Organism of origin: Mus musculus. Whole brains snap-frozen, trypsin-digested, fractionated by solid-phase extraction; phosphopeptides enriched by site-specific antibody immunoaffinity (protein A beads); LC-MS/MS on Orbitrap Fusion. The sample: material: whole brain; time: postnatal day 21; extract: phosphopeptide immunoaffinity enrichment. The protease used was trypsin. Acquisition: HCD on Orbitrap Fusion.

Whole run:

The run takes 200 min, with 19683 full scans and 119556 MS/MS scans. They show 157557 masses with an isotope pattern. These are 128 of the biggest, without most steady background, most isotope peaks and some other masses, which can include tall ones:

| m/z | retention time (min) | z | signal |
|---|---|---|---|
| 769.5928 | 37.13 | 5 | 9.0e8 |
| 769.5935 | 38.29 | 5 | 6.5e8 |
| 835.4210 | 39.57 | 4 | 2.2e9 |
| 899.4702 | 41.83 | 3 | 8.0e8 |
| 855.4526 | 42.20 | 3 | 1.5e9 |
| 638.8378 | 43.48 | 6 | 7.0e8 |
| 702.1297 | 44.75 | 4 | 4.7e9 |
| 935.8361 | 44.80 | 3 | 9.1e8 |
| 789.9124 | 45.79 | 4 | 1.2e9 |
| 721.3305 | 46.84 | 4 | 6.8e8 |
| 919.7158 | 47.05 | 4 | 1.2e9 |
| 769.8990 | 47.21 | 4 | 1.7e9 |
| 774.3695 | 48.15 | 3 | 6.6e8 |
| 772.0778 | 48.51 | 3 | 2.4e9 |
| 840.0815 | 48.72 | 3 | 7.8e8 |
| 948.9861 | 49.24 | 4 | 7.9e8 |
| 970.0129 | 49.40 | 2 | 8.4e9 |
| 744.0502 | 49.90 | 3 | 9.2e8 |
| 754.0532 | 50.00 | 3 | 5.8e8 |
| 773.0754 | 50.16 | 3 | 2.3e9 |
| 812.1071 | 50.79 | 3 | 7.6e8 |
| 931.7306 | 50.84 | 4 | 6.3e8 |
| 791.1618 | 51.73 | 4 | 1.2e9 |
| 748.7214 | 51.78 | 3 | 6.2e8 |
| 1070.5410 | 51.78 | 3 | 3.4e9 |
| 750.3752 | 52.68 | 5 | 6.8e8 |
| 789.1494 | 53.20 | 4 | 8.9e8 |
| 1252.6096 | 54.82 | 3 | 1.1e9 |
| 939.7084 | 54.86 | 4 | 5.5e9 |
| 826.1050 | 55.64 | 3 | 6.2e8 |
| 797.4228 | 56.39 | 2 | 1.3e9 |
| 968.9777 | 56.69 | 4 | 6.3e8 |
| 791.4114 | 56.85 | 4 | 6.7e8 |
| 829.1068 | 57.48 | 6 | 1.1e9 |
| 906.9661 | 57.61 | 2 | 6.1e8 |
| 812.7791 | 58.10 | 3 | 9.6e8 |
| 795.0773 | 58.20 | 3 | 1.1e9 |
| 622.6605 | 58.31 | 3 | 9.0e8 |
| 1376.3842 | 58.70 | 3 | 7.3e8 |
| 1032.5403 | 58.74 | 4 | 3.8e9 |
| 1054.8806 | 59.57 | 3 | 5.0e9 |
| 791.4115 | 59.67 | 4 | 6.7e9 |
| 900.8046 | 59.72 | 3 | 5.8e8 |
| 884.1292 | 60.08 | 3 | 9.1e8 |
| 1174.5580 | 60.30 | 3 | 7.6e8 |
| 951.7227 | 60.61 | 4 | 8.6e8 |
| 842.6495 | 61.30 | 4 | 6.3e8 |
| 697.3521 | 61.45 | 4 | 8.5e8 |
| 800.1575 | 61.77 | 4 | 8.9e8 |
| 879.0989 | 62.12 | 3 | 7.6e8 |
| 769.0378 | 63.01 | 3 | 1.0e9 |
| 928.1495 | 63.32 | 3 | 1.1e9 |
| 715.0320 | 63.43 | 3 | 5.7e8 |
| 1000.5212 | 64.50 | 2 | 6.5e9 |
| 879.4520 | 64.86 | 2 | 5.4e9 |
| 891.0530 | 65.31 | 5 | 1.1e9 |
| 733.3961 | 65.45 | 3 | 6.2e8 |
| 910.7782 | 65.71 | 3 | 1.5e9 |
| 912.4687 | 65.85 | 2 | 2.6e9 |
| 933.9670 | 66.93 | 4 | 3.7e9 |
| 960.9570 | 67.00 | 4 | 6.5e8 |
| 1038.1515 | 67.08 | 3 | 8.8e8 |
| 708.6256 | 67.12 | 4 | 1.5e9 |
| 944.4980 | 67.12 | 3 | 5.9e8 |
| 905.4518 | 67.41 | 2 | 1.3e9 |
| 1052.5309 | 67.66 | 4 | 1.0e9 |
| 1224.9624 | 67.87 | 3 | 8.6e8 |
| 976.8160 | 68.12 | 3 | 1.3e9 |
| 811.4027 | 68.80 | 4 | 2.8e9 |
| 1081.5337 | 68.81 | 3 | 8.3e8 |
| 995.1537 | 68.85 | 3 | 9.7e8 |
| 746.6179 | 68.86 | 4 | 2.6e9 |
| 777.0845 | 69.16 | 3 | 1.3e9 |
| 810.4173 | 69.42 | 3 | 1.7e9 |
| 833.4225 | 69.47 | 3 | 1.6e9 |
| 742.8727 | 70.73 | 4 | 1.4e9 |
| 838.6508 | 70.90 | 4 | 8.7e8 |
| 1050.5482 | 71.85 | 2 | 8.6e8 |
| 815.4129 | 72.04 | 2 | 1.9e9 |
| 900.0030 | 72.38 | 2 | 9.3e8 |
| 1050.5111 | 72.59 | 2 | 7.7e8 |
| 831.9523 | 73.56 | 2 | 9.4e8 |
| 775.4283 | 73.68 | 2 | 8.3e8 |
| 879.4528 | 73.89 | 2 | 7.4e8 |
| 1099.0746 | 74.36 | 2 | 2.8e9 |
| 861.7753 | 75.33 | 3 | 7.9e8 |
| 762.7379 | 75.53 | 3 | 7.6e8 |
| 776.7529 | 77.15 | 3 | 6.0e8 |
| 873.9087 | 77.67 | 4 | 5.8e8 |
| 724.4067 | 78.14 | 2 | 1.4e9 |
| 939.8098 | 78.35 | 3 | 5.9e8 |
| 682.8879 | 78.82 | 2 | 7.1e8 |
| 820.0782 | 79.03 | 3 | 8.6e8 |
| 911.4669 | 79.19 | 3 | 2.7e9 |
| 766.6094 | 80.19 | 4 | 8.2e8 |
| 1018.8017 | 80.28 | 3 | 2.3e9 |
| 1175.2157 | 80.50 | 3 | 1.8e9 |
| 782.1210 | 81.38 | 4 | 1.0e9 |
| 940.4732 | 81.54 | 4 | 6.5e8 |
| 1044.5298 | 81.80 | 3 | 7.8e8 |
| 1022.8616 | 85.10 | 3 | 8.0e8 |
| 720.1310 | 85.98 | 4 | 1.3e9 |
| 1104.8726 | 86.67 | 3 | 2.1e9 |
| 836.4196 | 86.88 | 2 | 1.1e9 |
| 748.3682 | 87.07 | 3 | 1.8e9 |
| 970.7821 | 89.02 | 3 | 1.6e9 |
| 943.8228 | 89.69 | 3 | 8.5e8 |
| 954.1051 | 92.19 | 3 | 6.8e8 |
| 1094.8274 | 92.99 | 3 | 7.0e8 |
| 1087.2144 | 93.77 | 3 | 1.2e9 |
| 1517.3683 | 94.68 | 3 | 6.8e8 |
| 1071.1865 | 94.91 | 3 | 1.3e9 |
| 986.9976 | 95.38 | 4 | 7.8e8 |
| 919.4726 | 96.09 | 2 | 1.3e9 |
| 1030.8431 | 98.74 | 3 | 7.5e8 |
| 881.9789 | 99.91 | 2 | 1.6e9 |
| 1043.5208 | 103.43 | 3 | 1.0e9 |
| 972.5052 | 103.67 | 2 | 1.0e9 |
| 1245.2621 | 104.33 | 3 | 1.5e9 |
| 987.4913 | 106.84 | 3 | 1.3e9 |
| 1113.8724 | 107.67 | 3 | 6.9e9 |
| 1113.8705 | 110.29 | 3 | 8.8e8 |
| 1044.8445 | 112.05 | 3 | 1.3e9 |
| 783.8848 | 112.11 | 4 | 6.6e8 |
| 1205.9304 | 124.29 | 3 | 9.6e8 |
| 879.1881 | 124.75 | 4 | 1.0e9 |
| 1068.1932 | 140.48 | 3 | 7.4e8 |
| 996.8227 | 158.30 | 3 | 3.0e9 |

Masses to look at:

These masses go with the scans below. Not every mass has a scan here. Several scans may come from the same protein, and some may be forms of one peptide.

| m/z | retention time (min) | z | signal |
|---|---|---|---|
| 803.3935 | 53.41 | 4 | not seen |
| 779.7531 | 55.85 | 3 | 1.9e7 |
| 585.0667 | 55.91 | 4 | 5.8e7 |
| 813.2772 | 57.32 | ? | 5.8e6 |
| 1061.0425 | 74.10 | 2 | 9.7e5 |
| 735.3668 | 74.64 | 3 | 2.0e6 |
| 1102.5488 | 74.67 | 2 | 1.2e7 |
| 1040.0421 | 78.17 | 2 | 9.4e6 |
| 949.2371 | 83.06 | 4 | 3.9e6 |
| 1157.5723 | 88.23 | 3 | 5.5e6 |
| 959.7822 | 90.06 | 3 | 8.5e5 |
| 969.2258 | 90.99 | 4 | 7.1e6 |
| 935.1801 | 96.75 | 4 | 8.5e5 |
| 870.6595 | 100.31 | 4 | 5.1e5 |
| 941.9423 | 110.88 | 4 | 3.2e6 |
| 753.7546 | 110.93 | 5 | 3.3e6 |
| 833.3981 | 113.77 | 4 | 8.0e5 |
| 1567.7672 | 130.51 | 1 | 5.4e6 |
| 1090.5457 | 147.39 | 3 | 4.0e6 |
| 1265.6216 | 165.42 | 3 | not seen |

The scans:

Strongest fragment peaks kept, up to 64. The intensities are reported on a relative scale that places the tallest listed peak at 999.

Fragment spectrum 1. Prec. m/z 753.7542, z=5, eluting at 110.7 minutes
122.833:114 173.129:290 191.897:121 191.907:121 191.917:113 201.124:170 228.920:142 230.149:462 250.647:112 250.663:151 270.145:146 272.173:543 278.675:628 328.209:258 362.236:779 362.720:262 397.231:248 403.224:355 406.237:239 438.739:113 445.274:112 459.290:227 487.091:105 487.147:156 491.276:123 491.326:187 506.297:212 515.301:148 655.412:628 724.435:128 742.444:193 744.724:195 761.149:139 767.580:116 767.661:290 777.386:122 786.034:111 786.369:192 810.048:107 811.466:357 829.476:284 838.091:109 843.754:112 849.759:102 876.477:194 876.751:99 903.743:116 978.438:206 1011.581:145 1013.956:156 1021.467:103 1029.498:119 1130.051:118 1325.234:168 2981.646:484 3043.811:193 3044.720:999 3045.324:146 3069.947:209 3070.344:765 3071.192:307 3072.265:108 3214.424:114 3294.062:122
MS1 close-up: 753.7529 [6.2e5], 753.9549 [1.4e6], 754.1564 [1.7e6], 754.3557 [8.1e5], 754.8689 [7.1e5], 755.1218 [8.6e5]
Best hit: no peptide assigned

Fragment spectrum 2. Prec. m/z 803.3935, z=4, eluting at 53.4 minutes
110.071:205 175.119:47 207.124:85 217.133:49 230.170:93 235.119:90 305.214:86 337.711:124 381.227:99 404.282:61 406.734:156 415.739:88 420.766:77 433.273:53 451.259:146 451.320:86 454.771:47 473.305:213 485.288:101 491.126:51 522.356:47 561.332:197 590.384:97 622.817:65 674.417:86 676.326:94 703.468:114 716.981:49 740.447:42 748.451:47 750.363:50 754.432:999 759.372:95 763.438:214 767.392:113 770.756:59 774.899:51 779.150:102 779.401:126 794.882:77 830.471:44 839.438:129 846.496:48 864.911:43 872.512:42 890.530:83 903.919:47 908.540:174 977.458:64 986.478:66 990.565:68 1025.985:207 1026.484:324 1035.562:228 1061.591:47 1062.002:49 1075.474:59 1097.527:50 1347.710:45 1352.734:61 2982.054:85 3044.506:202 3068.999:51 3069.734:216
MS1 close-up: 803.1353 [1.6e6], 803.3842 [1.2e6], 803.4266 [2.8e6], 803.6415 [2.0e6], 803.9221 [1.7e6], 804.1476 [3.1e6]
Best hit: [TMTpro]-QAGLSSAAAPFS[Phospho]SDSPRPTHPSPQ[Deamidated]SSTR selected as M+1
Chance of being right: 0.85
Close rivals: other (0.15)
Source protein: Calmodulin-regulated spectrin-associated protein 2 (Camsap2, Q8C1B1)
Identified fragments: 110.071 [immonium H] | 175.119 [y1] | 305.214 [tag ion] | 433.273 [b1] | 561.332 [b3] | 674.417 [b4] | 676.326 [y6] | 716.981 [y19+++] | 759.372 [y14-H2O++] | 830.471 [b6-H2O] | 903.919 [y17-H3PO4++] | 977.458 [y18-H3PO4++] | 1025.985 [y19-H3PO4++] | 1026.484 [y19-H3PO4++ isotope] | 1061.591 [b9]

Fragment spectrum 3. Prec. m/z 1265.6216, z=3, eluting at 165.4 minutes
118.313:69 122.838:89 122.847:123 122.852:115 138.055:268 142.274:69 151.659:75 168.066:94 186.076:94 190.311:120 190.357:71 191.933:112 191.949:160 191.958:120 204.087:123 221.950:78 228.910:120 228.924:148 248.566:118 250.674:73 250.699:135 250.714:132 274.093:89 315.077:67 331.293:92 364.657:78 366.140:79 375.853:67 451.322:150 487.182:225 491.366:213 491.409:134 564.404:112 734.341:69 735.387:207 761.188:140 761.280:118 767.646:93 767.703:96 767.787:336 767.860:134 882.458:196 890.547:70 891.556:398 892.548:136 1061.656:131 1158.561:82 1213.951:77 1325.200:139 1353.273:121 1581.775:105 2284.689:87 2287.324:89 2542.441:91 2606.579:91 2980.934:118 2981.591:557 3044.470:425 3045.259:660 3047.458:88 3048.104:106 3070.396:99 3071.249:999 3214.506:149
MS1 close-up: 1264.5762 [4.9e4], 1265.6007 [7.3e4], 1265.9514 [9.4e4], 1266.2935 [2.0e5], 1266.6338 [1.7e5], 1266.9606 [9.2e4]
Best hit: [TMTpro]-DLSDFPS[Phospho]LENGTGTNDEDELSLGLPTELK[TMTpro]
Chance of being right: 0.55
Close rivals: [TMTpro]-DLSDFPSLENGTGTNDEDELS[Phospho]LGLPTELK[TMTpro] (0.20); [TMTpro]-DLSDFPSLENGT[Phospho]GTNDEDELSLGLPTELK[TMTpro] (0.05); [TMTpro]-DLSDFPSLENGTGT[Phospho]NDEDELSLGLPTELK[TMTpro] (0.05)
Source protein: Reticulophagy regulator 1 (Retreg1, Q8VE91)
Identified fragments for the leading candidate: 451.322 [y1] | 564.404 [y2] | 735.387 [b4] | 882.458 [b5] | 891.556 [y5] | 1061.656 [y7]

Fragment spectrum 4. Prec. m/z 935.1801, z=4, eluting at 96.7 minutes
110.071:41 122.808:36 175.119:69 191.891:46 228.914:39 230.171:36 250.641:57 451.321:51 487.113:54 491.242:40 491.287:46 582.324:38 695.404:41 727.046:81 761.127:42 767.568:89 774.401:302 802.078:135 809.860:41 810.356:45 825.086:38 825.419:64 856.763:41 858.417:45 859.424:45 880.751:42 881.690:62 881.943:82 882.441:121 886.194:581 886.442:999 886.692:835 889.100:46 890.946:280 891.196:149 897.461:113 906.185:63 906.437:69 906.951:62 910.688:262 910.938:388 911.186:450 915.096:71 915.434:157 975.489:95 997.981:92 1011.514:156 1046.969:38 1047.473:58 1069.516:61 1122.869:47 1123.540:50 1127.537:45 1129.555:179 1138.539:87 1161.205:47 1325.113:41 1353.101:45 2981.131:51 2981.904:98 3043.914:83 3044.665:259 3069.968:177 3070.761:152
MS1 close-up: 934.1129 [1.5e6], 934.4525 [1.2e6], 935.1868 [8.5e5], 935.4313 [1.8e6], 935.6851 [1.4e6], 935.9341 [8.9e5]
Best hit: [TMTpro]-GGYLSDGDS[Phospho]PERPGGPPS[Phospho]PTAFRPYEVGPSAR
Chance of being right: 0.90
Source protein: Rho GTPase-activating protein SYDE1 (Syde1, Q9DBZ9)
Identified fragments: 175.119 [y1] | 582.324 [b3] | 695.404 [b4] | 774.401 [y14++] | 809.860 [b12++] | 810.356 [b12++ isotope] | 897.461 [b6] | 906.437 [y16++] | 910.688 [parent-H3PO4++++] | 910.938 [parent-H3PO4++++ isotope] | 911.186 [parent-H3PO4++++ 2nd isotope] | 975.489 [y9] | 1011.514 [y20-H3PO4++] | 1046.969 [b18-H3PO4++] | 1047.473 [b18-H3PO4++ isotope] | 1069.516 [b8] | 1129.555 [y21-H2O++] | 1138.539 [y21++]

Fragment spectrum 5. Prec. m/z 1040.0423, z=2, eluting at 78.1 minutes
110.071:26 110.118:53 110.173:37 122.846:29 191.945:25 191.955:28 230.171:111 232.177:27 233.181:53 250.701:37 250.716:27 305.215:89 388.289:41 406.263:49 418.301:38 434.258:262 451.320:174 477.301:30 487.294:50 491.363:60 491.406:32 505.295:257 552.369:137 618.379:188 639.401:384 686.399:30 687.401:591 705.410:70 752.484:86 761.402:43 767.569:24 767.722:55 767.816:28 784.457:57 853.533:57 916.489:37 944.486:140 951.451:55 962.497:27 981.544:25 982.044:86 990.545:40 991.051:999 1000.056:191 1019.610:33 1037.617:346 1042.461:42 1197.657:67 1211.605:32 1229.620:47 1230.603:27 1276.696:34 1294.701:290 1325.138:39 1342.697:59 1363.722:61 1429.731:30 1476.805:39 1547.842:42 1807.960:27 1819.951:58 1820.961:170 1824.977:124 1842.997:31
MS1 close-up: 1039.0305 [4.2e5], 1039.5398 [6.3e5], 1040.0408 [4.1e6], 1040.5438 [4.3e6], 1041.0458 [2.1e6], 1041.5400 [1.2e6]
Best hit: [TMTpro]-EALS[Phospho]PC[Carbamidomethyl]PSTISTK[TMTpro]
Chance of being right: 0.99
Source protein: Calmodulin-regulated spectrin-associated protein 2 (Camsap2, Q8C1B1)
Identified fragments: 305.215 [tag ion] | 406.263 [a1] | 434.258 [b1] | 451.320 [y1] | 477.301 [a2] | 505.295 [b2] | 552.369 [y2] | 618.379 [b3] | 639.401 [y3] | 687.401 [b4-H3PO4] | 752.484 [y4] | 784.457 [b5-H3PO4] | 853.533 [y5] | 944.486 [b6-H3PO4] | 991.051 [parent-H3PO4++] | 1019.610 [y7-H2O] | 1037.617 [y7] | 1042.461 [b6] | 1197.657 [y8] | 1229.620 [b9-H3PO4] | 1276.696 [y9-H2O] | 1294.701 [y9] | 1342.697 [b10-H3PO4] | 1363.722 [y10-H3PO4] | 1429.731 [b11-H3PO4] | 1476.805 [y11-H3PO4] | 1547.842 [y12-H3PO4]

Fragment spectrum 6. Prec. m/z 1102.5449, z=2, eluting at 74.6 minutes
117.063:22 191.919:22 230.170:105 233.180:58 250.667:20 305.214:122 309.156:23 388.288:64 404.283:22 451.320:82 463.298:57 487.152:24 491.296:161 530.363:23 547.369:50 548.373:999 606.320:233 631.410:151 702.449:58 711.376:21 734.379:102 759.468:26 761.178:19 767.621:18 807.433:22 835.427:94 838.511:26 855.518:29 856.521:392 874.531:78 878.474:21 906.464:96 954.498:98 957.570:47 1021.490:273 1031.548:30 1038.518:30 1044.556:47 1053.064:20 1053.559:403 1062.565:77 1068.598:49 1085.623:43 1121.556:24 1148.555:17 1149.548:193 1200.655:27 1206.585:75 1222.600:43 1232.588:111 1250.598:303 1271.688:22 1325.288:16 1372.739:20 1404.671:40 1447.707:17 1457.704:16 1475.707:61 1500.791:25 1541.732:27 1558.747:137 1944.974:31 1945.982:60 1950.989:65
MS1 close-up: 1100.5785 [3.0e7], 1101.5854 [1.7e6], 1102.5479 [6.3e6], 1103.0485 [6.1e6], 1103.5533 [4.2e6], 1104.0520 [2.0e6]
Best hit: [TMTpro]-WDQTADQTPGAT[Phospho]PK[TMTpro]
Chance of being right: 0.99
Source protein: Splicing factor 3B subunit 1 (Sf3b1, Q99NB9)
Identified fragments: 305.214 [tag ion] | 451.320 [y1] | 463.298 [a1] | 491.296 [b1] | 530.363 [y2-H2O] | 548.373 [y2] | 606.320 [b2] | 631.410 [y3-H3PO4] | 702.449 [y4-H3PO4] | 711.376 [y3-H2O] | 734.379 [b3] | 759.468 [y5-H3PO4] | 807.433 [a4] | 835.427 [b4] | 856.521 [y6-H3PO4] | 878.474 [a5] | 906.464 [b5] | 954.498 [y6] | 957.570 [y7-H3PO4] | 1021.490 [b6] | 1038.518 [y7-NH3] | 1053.559 [parent-H3PO4++] | 1085.623 [y8-H3PO4] | 1121.556 [a7] | 1149.548 [b7] | 1200.655 [y9-H3PO4] | 1222.600 [a8] | 1232.588 [b8-H2O] | 1250.598 [b8] | 1271.688 [y10-H3PO4] | 1372.739 [y11-H3PO4] | 1404.671 [b10] | 1447.707 [a11] | 1457.704 [b11-H2O] | 1475.707 [b11] | 1500.791 [y12-H3PO4] | 1558.747 [b12-H3PO4]

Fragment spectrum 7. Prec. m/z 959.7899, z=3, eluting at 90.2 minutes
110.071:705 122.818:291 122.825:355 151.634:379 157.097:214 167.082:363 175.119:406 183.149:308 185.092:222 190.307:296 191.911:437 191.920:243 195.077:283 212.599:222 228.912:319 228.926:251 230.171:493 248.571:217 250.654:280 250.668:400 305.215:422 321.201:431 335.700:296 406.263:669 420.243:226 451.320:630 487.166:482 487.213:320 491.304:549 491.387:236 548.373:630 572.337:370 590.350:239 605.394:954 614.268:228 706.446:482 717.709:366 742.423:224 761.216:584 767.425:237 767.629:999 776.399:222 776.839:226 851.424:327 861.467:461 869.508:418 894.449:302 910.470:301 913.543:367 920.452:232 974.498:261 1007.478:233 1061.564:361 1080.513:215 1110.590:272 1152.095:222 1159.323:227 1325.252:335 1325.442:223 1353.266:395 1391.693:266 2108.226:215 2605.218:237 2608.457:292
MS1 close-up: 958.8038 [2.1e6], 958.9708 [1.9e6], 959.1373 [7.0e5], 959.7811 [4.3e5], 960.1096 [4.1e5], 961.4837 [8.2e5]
Best hit: [TMTpro]-DWENASTTSSVAS[Phospho]GTEYTGPK[TMTpro] selected as M+1
Chance of being right: 0.20
Close rivals: [TMTpro]-DWENAST[Phospho]TSSVASGTEYTGPK[TMTpro] selected as M+1 (0.20); [TMTpro]-DWENASTTSS[Phospho]VASGTEYTGPK[TMTpro] selected as M+1 (0.15); [TMTpro]-DWENASTT[Phospho]SSVASGTEYTGPK[TMTpro] selected as M+1 (0.10); other (0.35)
Source protein: Calmodulin-regulated spectrin-associated protein 2 (Camsap2, Q8C1B1), if the peptide is right
Identified fragments for the leading candidate: 305.215 [tag ion] | 420.243 [b1] | 451.320 [y1] | 548.373 [y2] | 605.394 [y3] | 706.446 [y4] | 869.508 [y5] | 920.452 [b5] | 1007.478 [b6]

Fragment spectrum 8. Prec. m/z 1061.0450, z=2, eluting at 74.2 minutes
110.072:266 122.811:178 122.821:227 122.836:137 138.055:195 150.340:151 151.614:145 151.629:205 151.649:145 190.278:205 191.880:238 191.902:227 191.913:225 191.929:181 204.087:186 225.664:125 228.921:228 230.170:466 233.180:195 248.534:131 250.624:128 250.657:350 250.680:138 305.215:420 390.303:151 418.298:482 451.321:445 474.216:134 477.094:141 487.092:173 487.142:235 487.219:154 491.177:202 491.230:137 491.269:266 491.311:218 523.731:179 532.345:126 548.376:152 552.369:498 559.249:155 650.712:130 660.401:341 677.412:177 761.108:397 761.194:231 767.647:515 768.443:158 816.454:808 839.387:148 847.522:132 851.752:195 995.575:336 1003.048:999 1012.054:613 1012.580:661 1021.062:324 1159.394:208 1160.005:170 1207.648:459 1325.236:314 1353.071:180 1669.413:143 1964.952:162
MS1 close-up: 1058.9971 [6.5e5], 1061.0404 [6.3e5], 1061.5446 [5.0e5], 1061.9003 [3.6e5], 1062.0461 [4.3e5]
Best hit: [TMTpro]-LNQSS[Phospho]PDNLTDTK[TMTpro]
Chance of being right: 0.70
Close rivals: [TMTpro]-LNQS[Phospho]SPDNLTDTK[TMTpro] (0.30)
Source protein: Calmodulin-regulated spectrin-associated protein 2 (Camsap2, Q8C1B1)
Identified fragments for the leading candidate: 305.215 [tag ion] | 390.303 [a1] | 418.298 [b1] | 451.321 [y1] | 532.345 [b2] | 552.369 [y2] | 660.401 [b3] | 768.443 [y4] | 816.454 [b5-H3PO4] | 995.575 [y6] | 1012.054 [parent-H3PO4++] | 1207.648 [y8]

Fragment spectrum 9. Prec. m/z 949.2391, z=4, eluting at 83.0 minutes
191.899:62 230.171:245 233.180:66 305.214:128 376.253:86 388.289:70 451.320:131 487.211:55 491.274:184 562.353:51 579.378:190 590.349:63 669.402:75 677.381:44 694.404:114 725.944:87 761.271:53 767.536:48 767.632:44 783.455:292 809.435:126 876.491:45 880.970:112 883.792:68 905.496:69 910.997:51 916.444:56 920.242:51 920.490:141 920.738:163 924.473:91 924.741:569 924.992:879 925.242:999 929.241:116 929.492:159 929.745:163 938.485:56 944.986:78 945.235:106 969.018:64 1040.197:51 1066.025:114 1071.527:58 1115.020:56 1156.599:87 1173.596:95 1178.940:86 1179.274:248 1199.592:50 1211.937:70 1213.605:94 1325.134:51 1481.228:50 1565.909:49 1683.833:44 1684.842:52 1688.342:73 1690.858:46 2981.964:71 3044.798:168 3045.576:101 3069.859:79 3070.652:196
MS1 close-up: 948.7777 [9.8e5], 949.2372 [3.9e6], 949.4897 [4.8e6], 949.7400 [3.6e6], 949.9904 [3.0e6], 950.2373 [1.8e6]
Best hit: [TMTpro]-ADVSVEK[TMTpro]LDGES[Phospho]DK[TMTpro]EQFDDDQK[TMTpro]
Chance of being right: 0.99
Source protein: Calmodulin-regulated spectrin-associated protein 2 (Camsap2, Q8C1B1)
Identified fragments: 305.214 [tag ion] | 376.253 [b1] | 451.320 [y1] | 491.274 [b2] | 562.353 [a3] | 579.378 [y2] | 590.349 [b3] | 669.402 [b7++] | 677.381 [b4] | 694.404 [y3] | 725.944 [b8++] | 783.455 [b9++] | 809.435 [y4] | 876.491 [b11++] | 880.970 [y9++] | 905.496 [b6] | 910.997 [b12-H3PO4++] | 924.473 [y5] | 924.741 [parent-H3PO4++++] | 924.992 [parent-H3PO4++++ isotope] | 925.242 [parent-H3PO4++++ 2nd isotope] | 929.492 [y10-H2O++] | 938.485 [y10++] | 944.986 [parent-NH3++++] | 945.235 [parent-NH3++++ isotope] | 1066.025 [y13-H3PO4++] | 1071.527 [y6] | 1115.020 [y13++] | 1199.592 [y7] | 1565.909 [b9]

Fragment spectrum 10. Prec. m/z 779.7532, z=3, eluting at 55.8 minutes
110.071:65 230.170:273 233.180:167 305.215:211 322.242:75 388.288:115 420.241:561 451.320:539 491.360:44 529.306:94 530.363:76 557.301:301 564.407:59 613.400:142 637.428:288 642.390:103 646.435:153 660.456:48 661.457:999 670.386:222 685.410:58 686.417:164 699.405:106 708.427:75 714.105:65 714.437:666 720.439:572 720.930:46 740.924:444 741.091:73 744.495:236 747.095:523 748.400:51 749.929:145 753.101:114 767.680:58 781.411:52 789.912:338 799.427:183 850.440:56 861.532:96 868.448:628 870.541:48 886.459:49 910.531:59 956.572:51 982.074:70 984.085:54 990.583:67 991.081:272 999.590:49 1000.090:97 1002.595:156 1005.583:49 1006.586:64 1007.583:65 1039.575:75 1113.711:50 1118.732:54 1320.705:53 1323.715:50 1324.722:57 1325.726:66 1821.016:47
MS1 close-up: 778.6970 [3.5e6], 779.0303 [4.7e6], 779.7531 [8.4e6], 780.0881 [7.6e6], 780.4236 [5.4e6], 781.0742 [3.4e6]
Best hit: [TMTpro]-DHIES[Phospho]PK[TMTpro]T[Phospho]PIK[TMTpro]
Chance of being right: 0.99
Source protein: Calmodulin-regulated spectrin-associated protein 2 (Camsap2, Q8C1B1)
Identified fragments: 110.071 [immonium H] | 305.215 [tag ion] | 420.241 [b1] | 451.320 [y1] | 529.306 [a2] | 530.363 [int. PK[TMTpro]] | 557.301 [b2] | 564.407 [y2] | 637.428 [y6-H3PO4++] | 642.390 [a3] | 661.457 [y3] | 670.386 [b3] | 686.417 [y6++] | 699.405 [b7-H3PO4++] | 720.930 [y7-H3PO4++] | 744.495 [y4-H3PO4] | 747.095 [parent-H3PO4+++] | 748.400 [b7++] | 781.411 [b4-H2O] | 789.912 [b8-H3PO4++] | 799.427 [b4] | 868.448 [b5-H3PO4]

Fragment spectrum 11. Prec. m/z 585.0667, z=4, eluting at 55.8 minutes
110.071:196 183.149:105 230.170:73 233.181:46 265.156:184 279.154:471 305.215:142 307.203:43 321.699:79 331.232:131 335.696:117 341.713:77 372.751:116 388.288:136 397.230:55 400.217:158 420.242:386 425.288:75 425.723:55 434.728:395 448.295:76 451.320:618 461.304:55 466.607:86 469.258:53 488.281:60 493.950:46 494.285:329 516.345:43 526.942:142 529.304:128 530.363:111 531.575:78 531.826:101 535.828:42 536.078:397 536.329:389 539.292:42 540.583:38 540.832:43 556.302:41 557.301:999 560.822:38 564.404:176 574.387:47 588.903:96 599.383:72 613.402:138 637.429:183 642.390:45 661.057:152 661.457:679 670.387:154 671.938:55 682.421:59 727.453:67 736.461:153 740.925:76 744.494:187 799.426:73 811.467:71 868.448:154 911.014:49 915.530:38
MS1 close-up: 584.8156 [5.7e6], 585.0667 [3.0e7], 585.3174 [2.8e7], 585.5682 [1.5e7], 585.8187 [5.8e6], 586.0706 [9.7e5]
The same neutral mass as scan 10, in a different charge state and at about the same time. The peaks in common include that scan's b1, b2, b3, b4, y1, y2 and y3.
Best hit: [TMTpro]-DHIES[Phospho]PK[TMTpro]T[Phospho]PIK[TMTpro]
Chance of being right: 0.99
Source protein: Calmodulin-regulated spectrin-associated protein 2 (Camsap2, Q8C1B1)
Identified fragments: 110.071 [immonium H] | 279.154 [b2++] | 305.215 [tag ion] | 331.232 [y3++] | 335.696 [b3++] | 372.751 [y4-H3PO4++] | 400.217 [b4++] | 420.242 [b1] | 434.728 [b5-H3PO4++] | 451.320 [y1] | 529.304 [a2] | 530.363 [int. PK[TMTpro]] | 539.292 [b2-H2O] | 557.301 [b2] | 564.404 [y2] | 588.903 [y5-H3PO4++] | 637.429 [y6-H3PO4++] | 642.390 [a3] | 661.457 [y3] | 670.387 [b3] | 744.494 [y4-H3PO4] | 799.426 [b4] | 868.448 [b5-H3PO4]

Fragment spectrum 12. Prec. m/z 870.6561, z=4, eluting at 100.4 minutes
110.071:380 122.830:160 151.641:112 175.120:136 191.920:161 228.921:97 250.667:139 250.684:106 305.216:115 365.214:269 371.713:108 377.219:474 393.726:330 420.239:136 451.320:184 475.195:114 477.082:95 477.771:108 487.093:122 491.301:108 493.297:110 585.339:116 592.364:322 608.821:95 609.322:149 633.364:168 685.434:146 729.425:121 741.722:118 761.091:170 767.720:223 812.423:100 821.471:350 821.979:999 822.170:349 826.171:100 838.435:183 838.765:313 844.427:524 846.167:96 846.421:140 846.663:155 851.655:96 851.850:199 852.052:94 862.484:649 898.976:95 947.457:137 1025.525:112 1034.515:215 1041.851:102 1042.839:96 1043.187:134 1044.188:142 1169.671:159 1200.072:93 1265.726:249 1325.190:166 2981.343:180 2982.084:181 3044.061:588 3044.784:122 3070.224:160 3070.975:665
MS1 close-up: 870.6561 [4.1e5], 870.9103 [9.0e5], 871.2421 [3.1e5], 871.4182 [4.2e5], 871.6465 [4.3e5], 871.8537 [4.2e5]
Best hit: [TMTpro]-TSVHGVS[Phospho]FDIS[Phospho]FDK[TMTpro]EDSAQSSTPNR
Chance of being right: 0.90
Source protein: Calmodulin-regulated spectrin-associated protein 2 (Camsap2, Q8C1B1)
Identified fragments: 110.071 [immonium H] | 175.120 [y1] | 305.216 [tag ion] | 365.214 [b4++] | 393.726 [b5++] | 477.771 [b7-H3PO4++] | 493.297 [b2] | 592.364 [b3] | 608.821 [b9-H3PO4++] | 729.425 [b4] | 812.423 [y12++] | 846.167 [parent-H3PO4++++] | 846.421 [parent-H3PO4++++ isotope] | 947.457 [y9]

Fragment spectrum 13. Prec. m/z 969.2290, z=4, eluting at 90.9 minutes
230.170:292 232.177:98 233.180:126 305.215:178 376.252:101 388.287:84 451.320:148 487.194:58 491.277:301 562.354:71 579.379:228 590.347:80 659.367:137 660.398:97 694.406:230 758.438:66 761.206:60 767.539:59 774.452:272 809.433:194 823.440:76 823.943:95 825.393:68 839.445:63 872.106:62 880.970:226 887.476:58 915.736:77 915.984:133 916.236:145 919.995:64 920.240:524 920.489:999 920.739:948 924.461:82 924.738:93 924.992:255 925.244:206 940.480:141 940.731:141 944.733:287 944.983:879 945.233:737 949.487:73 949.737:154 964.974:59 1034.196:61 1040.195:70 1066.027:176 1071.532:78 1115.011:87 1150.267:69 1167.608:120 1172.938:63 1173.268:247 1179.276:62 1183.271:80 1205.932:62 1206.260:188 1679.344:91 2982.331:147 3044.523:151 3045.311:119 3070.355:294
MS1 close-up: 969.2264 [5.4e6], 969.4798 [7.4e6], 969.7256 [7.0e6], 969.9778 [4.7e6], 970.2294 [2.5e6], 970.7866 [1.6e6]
Relative to scan 9, this peptide measures about 79.96 Da heavier. The peaks in common include that scan's y1, y2, y3, y4, y5, y6, y9++ and y13++. Shifted by that mass, divided by the ion's charge: that scan's b9++ to 823.440.
Best hit: [TMTpro]-ADVS[Phospho]VEK[TMTpro]LDGES[Phospho]DK[TMTpro]EQFDDDQK[TMTpro]
Chance of being right: 0.99
Source protein: Calmodulin-regulated spectrin-associated protein 2 (Camsap2, Q8C1B1)
Identified fragments: 305.215 [tag ion] | 376.252 [b1] | 451.320 [y1] | 491.277 [b2] | 562.354 [a3] | 579.379 [y2] | 590.347 [b3] | 659.367 [b4-H3PO4] | 660.398 [b7-H3PO4++] | 694.406 [y3] | 758.438 [b5-H3PO4] | 774.452 [b9-H3PO4++] | 809.433 [y4] | 823.440 [b9++] | 823.943 [b9++ isotope] | 880.970 [y9++] | 887.476 [b6-H3PO4] | 924.461 [y5] | 944.733 [parent-H3PO4++++] | 944.983 [parent-H3PO4++++ isotope] | 945.233 [parent-H3PO4++++ 2nd isotope] | 964.974 [parent-NH3++++] | 1066.027 [y13-H3PO4++] | 1071.532 [y6] | 1115.011 [y13++]

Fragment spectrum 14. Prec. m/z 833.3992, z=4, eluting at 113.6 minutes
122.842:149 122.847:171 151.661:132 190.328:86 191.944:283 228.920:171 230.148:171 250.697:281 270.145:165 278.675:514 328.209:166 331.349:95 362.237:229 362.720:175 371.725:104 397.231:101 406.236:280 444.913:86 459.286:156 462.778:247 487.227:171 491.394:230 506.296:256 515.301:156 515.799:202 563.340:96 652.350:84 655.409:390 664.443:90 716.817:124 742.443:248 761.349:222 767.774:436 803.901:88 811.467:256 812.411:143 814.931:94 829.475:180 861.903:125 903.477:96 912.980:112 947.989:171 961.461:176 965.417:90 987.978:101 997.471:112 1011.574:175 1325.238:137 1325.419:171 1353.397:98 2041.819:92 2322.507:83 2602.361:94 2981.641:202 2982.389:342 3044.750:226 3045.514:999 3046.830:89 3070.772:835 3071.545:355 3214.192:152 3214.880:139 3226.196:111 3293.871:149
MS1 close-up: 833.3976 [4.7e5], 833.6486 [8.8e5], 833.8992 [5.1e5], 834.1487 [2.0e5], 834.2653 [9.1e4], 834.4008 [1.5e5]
Best hit: [TMTpro]-GPPVSSLSLASLNTGDS[Phospho]ES[Phospho]VHS[Phospho]GK[TMTpro]R
Chance of being right: 0.65
Close rivals: other (0.35)
Source protein: Calmodulin-regulated spectrin-associated protein 2 (Camsap2, Q8C1B1), if the peptide is right
Identified fragments: 362.237 [b1] | 459.286 [b2] | 655.409 [b4] | 664.443 [y3] | 716.817 [y9-H3PO4++] | 742.443 [b5] | 811.467 [b6-H2O] | 829.475 [b6] | 1011.574 [b8-H2O]

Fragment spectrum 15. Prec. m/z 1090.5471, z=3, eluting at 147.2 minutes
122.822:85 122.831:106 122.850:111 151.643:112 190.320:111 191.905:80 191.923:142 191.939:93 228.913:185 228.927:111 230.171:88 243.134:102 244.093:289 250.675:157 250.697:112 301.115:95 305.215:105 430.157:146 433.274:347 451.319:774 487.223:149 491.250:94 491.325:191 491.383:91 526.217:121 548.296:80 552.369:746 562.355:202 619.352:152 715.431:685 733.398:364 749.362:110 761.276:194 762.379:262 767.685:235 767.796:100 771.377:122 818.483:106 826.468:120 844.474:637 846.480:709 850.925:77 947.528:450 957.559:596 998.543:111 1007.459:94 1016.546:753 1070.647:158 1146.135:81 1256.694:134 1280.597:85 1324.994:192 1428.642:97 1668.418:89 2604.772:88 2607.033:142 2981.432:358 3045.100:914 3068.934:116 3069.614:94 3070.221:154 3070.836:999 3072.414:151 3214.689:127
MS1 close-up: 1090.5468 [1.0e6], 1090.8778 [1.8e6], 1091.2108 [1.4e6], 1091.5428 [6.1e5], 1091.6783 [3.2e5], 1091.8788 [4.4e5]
Best hit: [TMTpro]-QWNLTS[Phospho]PSEETLNEGEILEYTK[TMTpro]
Chance of being right: 0.95
Source protein: Calmodulin-regulated spectrin-associated protein 2 (Camsap2, Q8C1B1)
Identified fragments: 243.134 [int. EI] | 244.093 [int. NE] | 301.115 [int. NEG] | 305.215 [tag ion] | 430.157 [int. NEGE] | 433.274 [b1] | 451.319 [y1] | 552.369 [y2] | 619.352 [b2] | 715.431 [y3] | 733.398 [b3] | 818.483 [a4] | 826.468 [y4-H2O] | 844.474 [y4] | 846.480 [b4] | 947.528 [b5] | 957.559 [y5] | 1016.546 [b6-H3PO4] | 1070.647 [y6] | 1256.694 [y8] | 1280.597 [b8-H2O]

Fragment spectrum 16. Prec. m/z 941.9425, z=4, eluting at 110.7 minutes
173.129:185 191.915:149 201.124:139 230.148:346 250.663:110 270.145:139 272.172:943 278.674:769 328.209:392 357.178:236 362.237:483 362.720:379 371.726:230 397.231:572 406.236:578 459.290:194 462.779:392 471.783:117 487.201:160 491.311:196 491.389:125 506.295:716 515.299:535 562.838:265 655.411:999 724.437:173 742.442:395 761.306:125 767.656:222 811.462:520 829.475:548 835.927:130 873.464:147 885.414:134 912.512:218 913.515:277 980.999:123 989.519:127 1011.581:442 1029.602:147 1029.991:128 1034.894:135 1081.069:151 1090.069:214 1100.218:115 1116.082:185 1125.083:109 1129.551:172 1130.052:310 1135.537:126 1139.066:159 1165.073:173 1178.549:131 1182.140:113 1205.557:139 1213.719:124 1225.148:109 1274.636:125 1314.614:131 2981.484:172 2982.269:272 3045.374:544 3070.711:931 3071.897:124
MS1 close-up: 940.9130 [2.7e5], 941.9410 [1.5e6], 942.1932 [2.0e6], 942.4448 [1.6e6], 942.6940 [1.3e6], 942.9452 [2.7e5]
Best hit: [TMTpro]-GPPVSSLSLASLNTGDS[Phospho]ES[Phospho]VHS[Phospho]GK[TMTpro]RT[Phospho]PR
Chance of being right: 0.15
Close rivals: [TMTpro]-GPPVSSLSLAS[Phospho]LNTGDSES[Phospho]VHS[Phospho]GK[TMTpro]RT[Phospho]PR (0.10); [TMTpro]-GPPVSSLSLAS[Phospho]LNTGDS[Phospho]ES[Phospho]VHSGK[TMTpro]RT[Phospho]PR (0.05); [TMTpro]-GPPVSSLSLAS[Phospho]LNTGDS[Phospho]ESVHS[Phospho]GK[TMTpro]RT[Phospho]PR (0.05); other (0.65)
Source protein: Calmodulin-regulated spectrin-associated protein 2 (Camsap2, Q8C1B1), if the peptide is right
Identified fragments for the leading candidate: 272.172 [y2] | 362.237 [b1] | 459.290 [b2] | 655.411 [b4] | 724.437 [b5-H2O] | 742.442 [b5] | 811.462 [b6-H2O] | 829.475 [b6] | 1011.581 [b8-H2O] | 1029.602 [b8] | 1213.719 [b10]

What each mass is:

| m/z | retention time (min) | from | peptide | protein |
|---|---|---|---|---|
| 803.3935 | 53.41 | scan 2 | [TMTpro]-QAGLSSAAAPFS[Phospho]SDSPRPTHPSPQ[Deamidated]SSTR selected as M+1 | Camsap2 |
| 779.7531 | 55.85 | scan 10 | [TMTpro]-DHIES[Phospho]PK[TMTpro]T[Phospho]PIK[TMTpro] | Camsap2 |
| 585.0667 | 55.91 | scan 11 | [TMTpro]-DHIES[Phospho]PK[TMTpro]T[Phospho]PIK[TMTpro] | Camsap2 |
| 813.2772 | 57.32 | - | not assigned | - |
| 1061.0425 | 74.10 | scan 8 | [TMTpro]-LNQSS[Phospho]PDNLTDTK[TMTpro] (site uncertain) | Camsap2 |
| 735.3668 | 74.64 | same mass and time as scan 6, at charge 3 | [TMTpro]-WDQTADQTPGAT[Phospho]PK[TMTpro] | Sf3b1 |
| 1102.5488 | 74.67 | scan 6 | [TMTpro]-WDQTADQTPGAT[Phospho]PK[TMTpro] | Sf3b1 |
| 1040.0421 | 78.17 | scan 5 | [TMTpro]-EALS[Phospho]PC[Carbamidomethyl]PSTISTK[TMTpro] | Camsap2 |
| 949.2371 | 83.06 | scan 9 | [TMTpro]-ADVSVEK[TMTpro]LDGES[Phospho]DK[TMTpro]EQFDDDQK[TMTpro] | Camsap2 |
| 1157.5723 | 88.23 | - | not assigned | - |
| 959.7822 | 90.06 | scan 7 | [TMTpro]-DWENASTTSSVAS[Phospho]GTEYTGPK[TMTpro] selected as M+1 (only a guess) | Camsap2, if the peptide is right |
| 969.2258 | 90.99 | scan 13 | [TMTpro]-ADVS[Phospho]VEK[TMTpro]LDGES[Phospho]DK[TMTpro]EQFDDDQK[TMTpro] | Camsap2 |
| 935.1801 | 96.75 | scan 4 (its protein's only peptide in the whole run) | [TMTpro]-GGYLSDGDS[Phospho]PERPGGPPS[Phospho]PTAFRPYEVGPSAR | Syde1 (rests on one peptide) |
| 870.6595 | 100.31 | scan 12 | [TMTpro]-TSVHGVS[Phospho]FDIS[Phospho]FDK[TMTpro]EDSAQSSTPNR | Camsap2 |
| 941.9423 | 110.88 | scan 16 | [TMTpro]-GPPVSSLSLASLNTGDS[Phospho]ES[Phospho]VHS[Phospho]GK[TMTpro]RT[Phospho]PR (only a guess) | Camsap2, if the peptide is right |
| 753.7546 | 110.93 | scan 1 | not assigned | - |
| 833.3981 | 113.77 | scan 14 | [TMTpro]-GPPVSSLSLASLNTGDS[Phospho]ES[Phospho]VHS[Phospho]GK[TMTpro]R (uncertain) | Camsap2, if the peptide is right |
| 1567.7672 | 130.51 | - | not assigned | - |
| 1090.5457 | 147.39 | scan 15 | [TMTpro]-QWNLTS[Phospho]PSEETLNEGEILEYTK[TMTpro] | Camsap2 |
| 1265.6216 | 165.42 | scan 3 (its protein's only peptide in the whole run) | [TMTpro]-DLSDFPS[Phospho]LENGTGTNDEDELSLGLPTELK[TMTpro] (site uncertain) | Retreg1 (rests on one peptide) |

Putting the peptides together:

- Scans 2, 5, 8, 9, 10, 11, 12, 13 and 15: 7 peptides of Calmodulin-regulated spectrin-associated protein 2 (Camsap2, Q8C1B1). These scans cover residues 408-432, 569-581, 644-656, 846-867, 922-949, 1109-1130 and 1244-1254 of its 1461 residues. Scans 7, 14 and 16 may belong here too.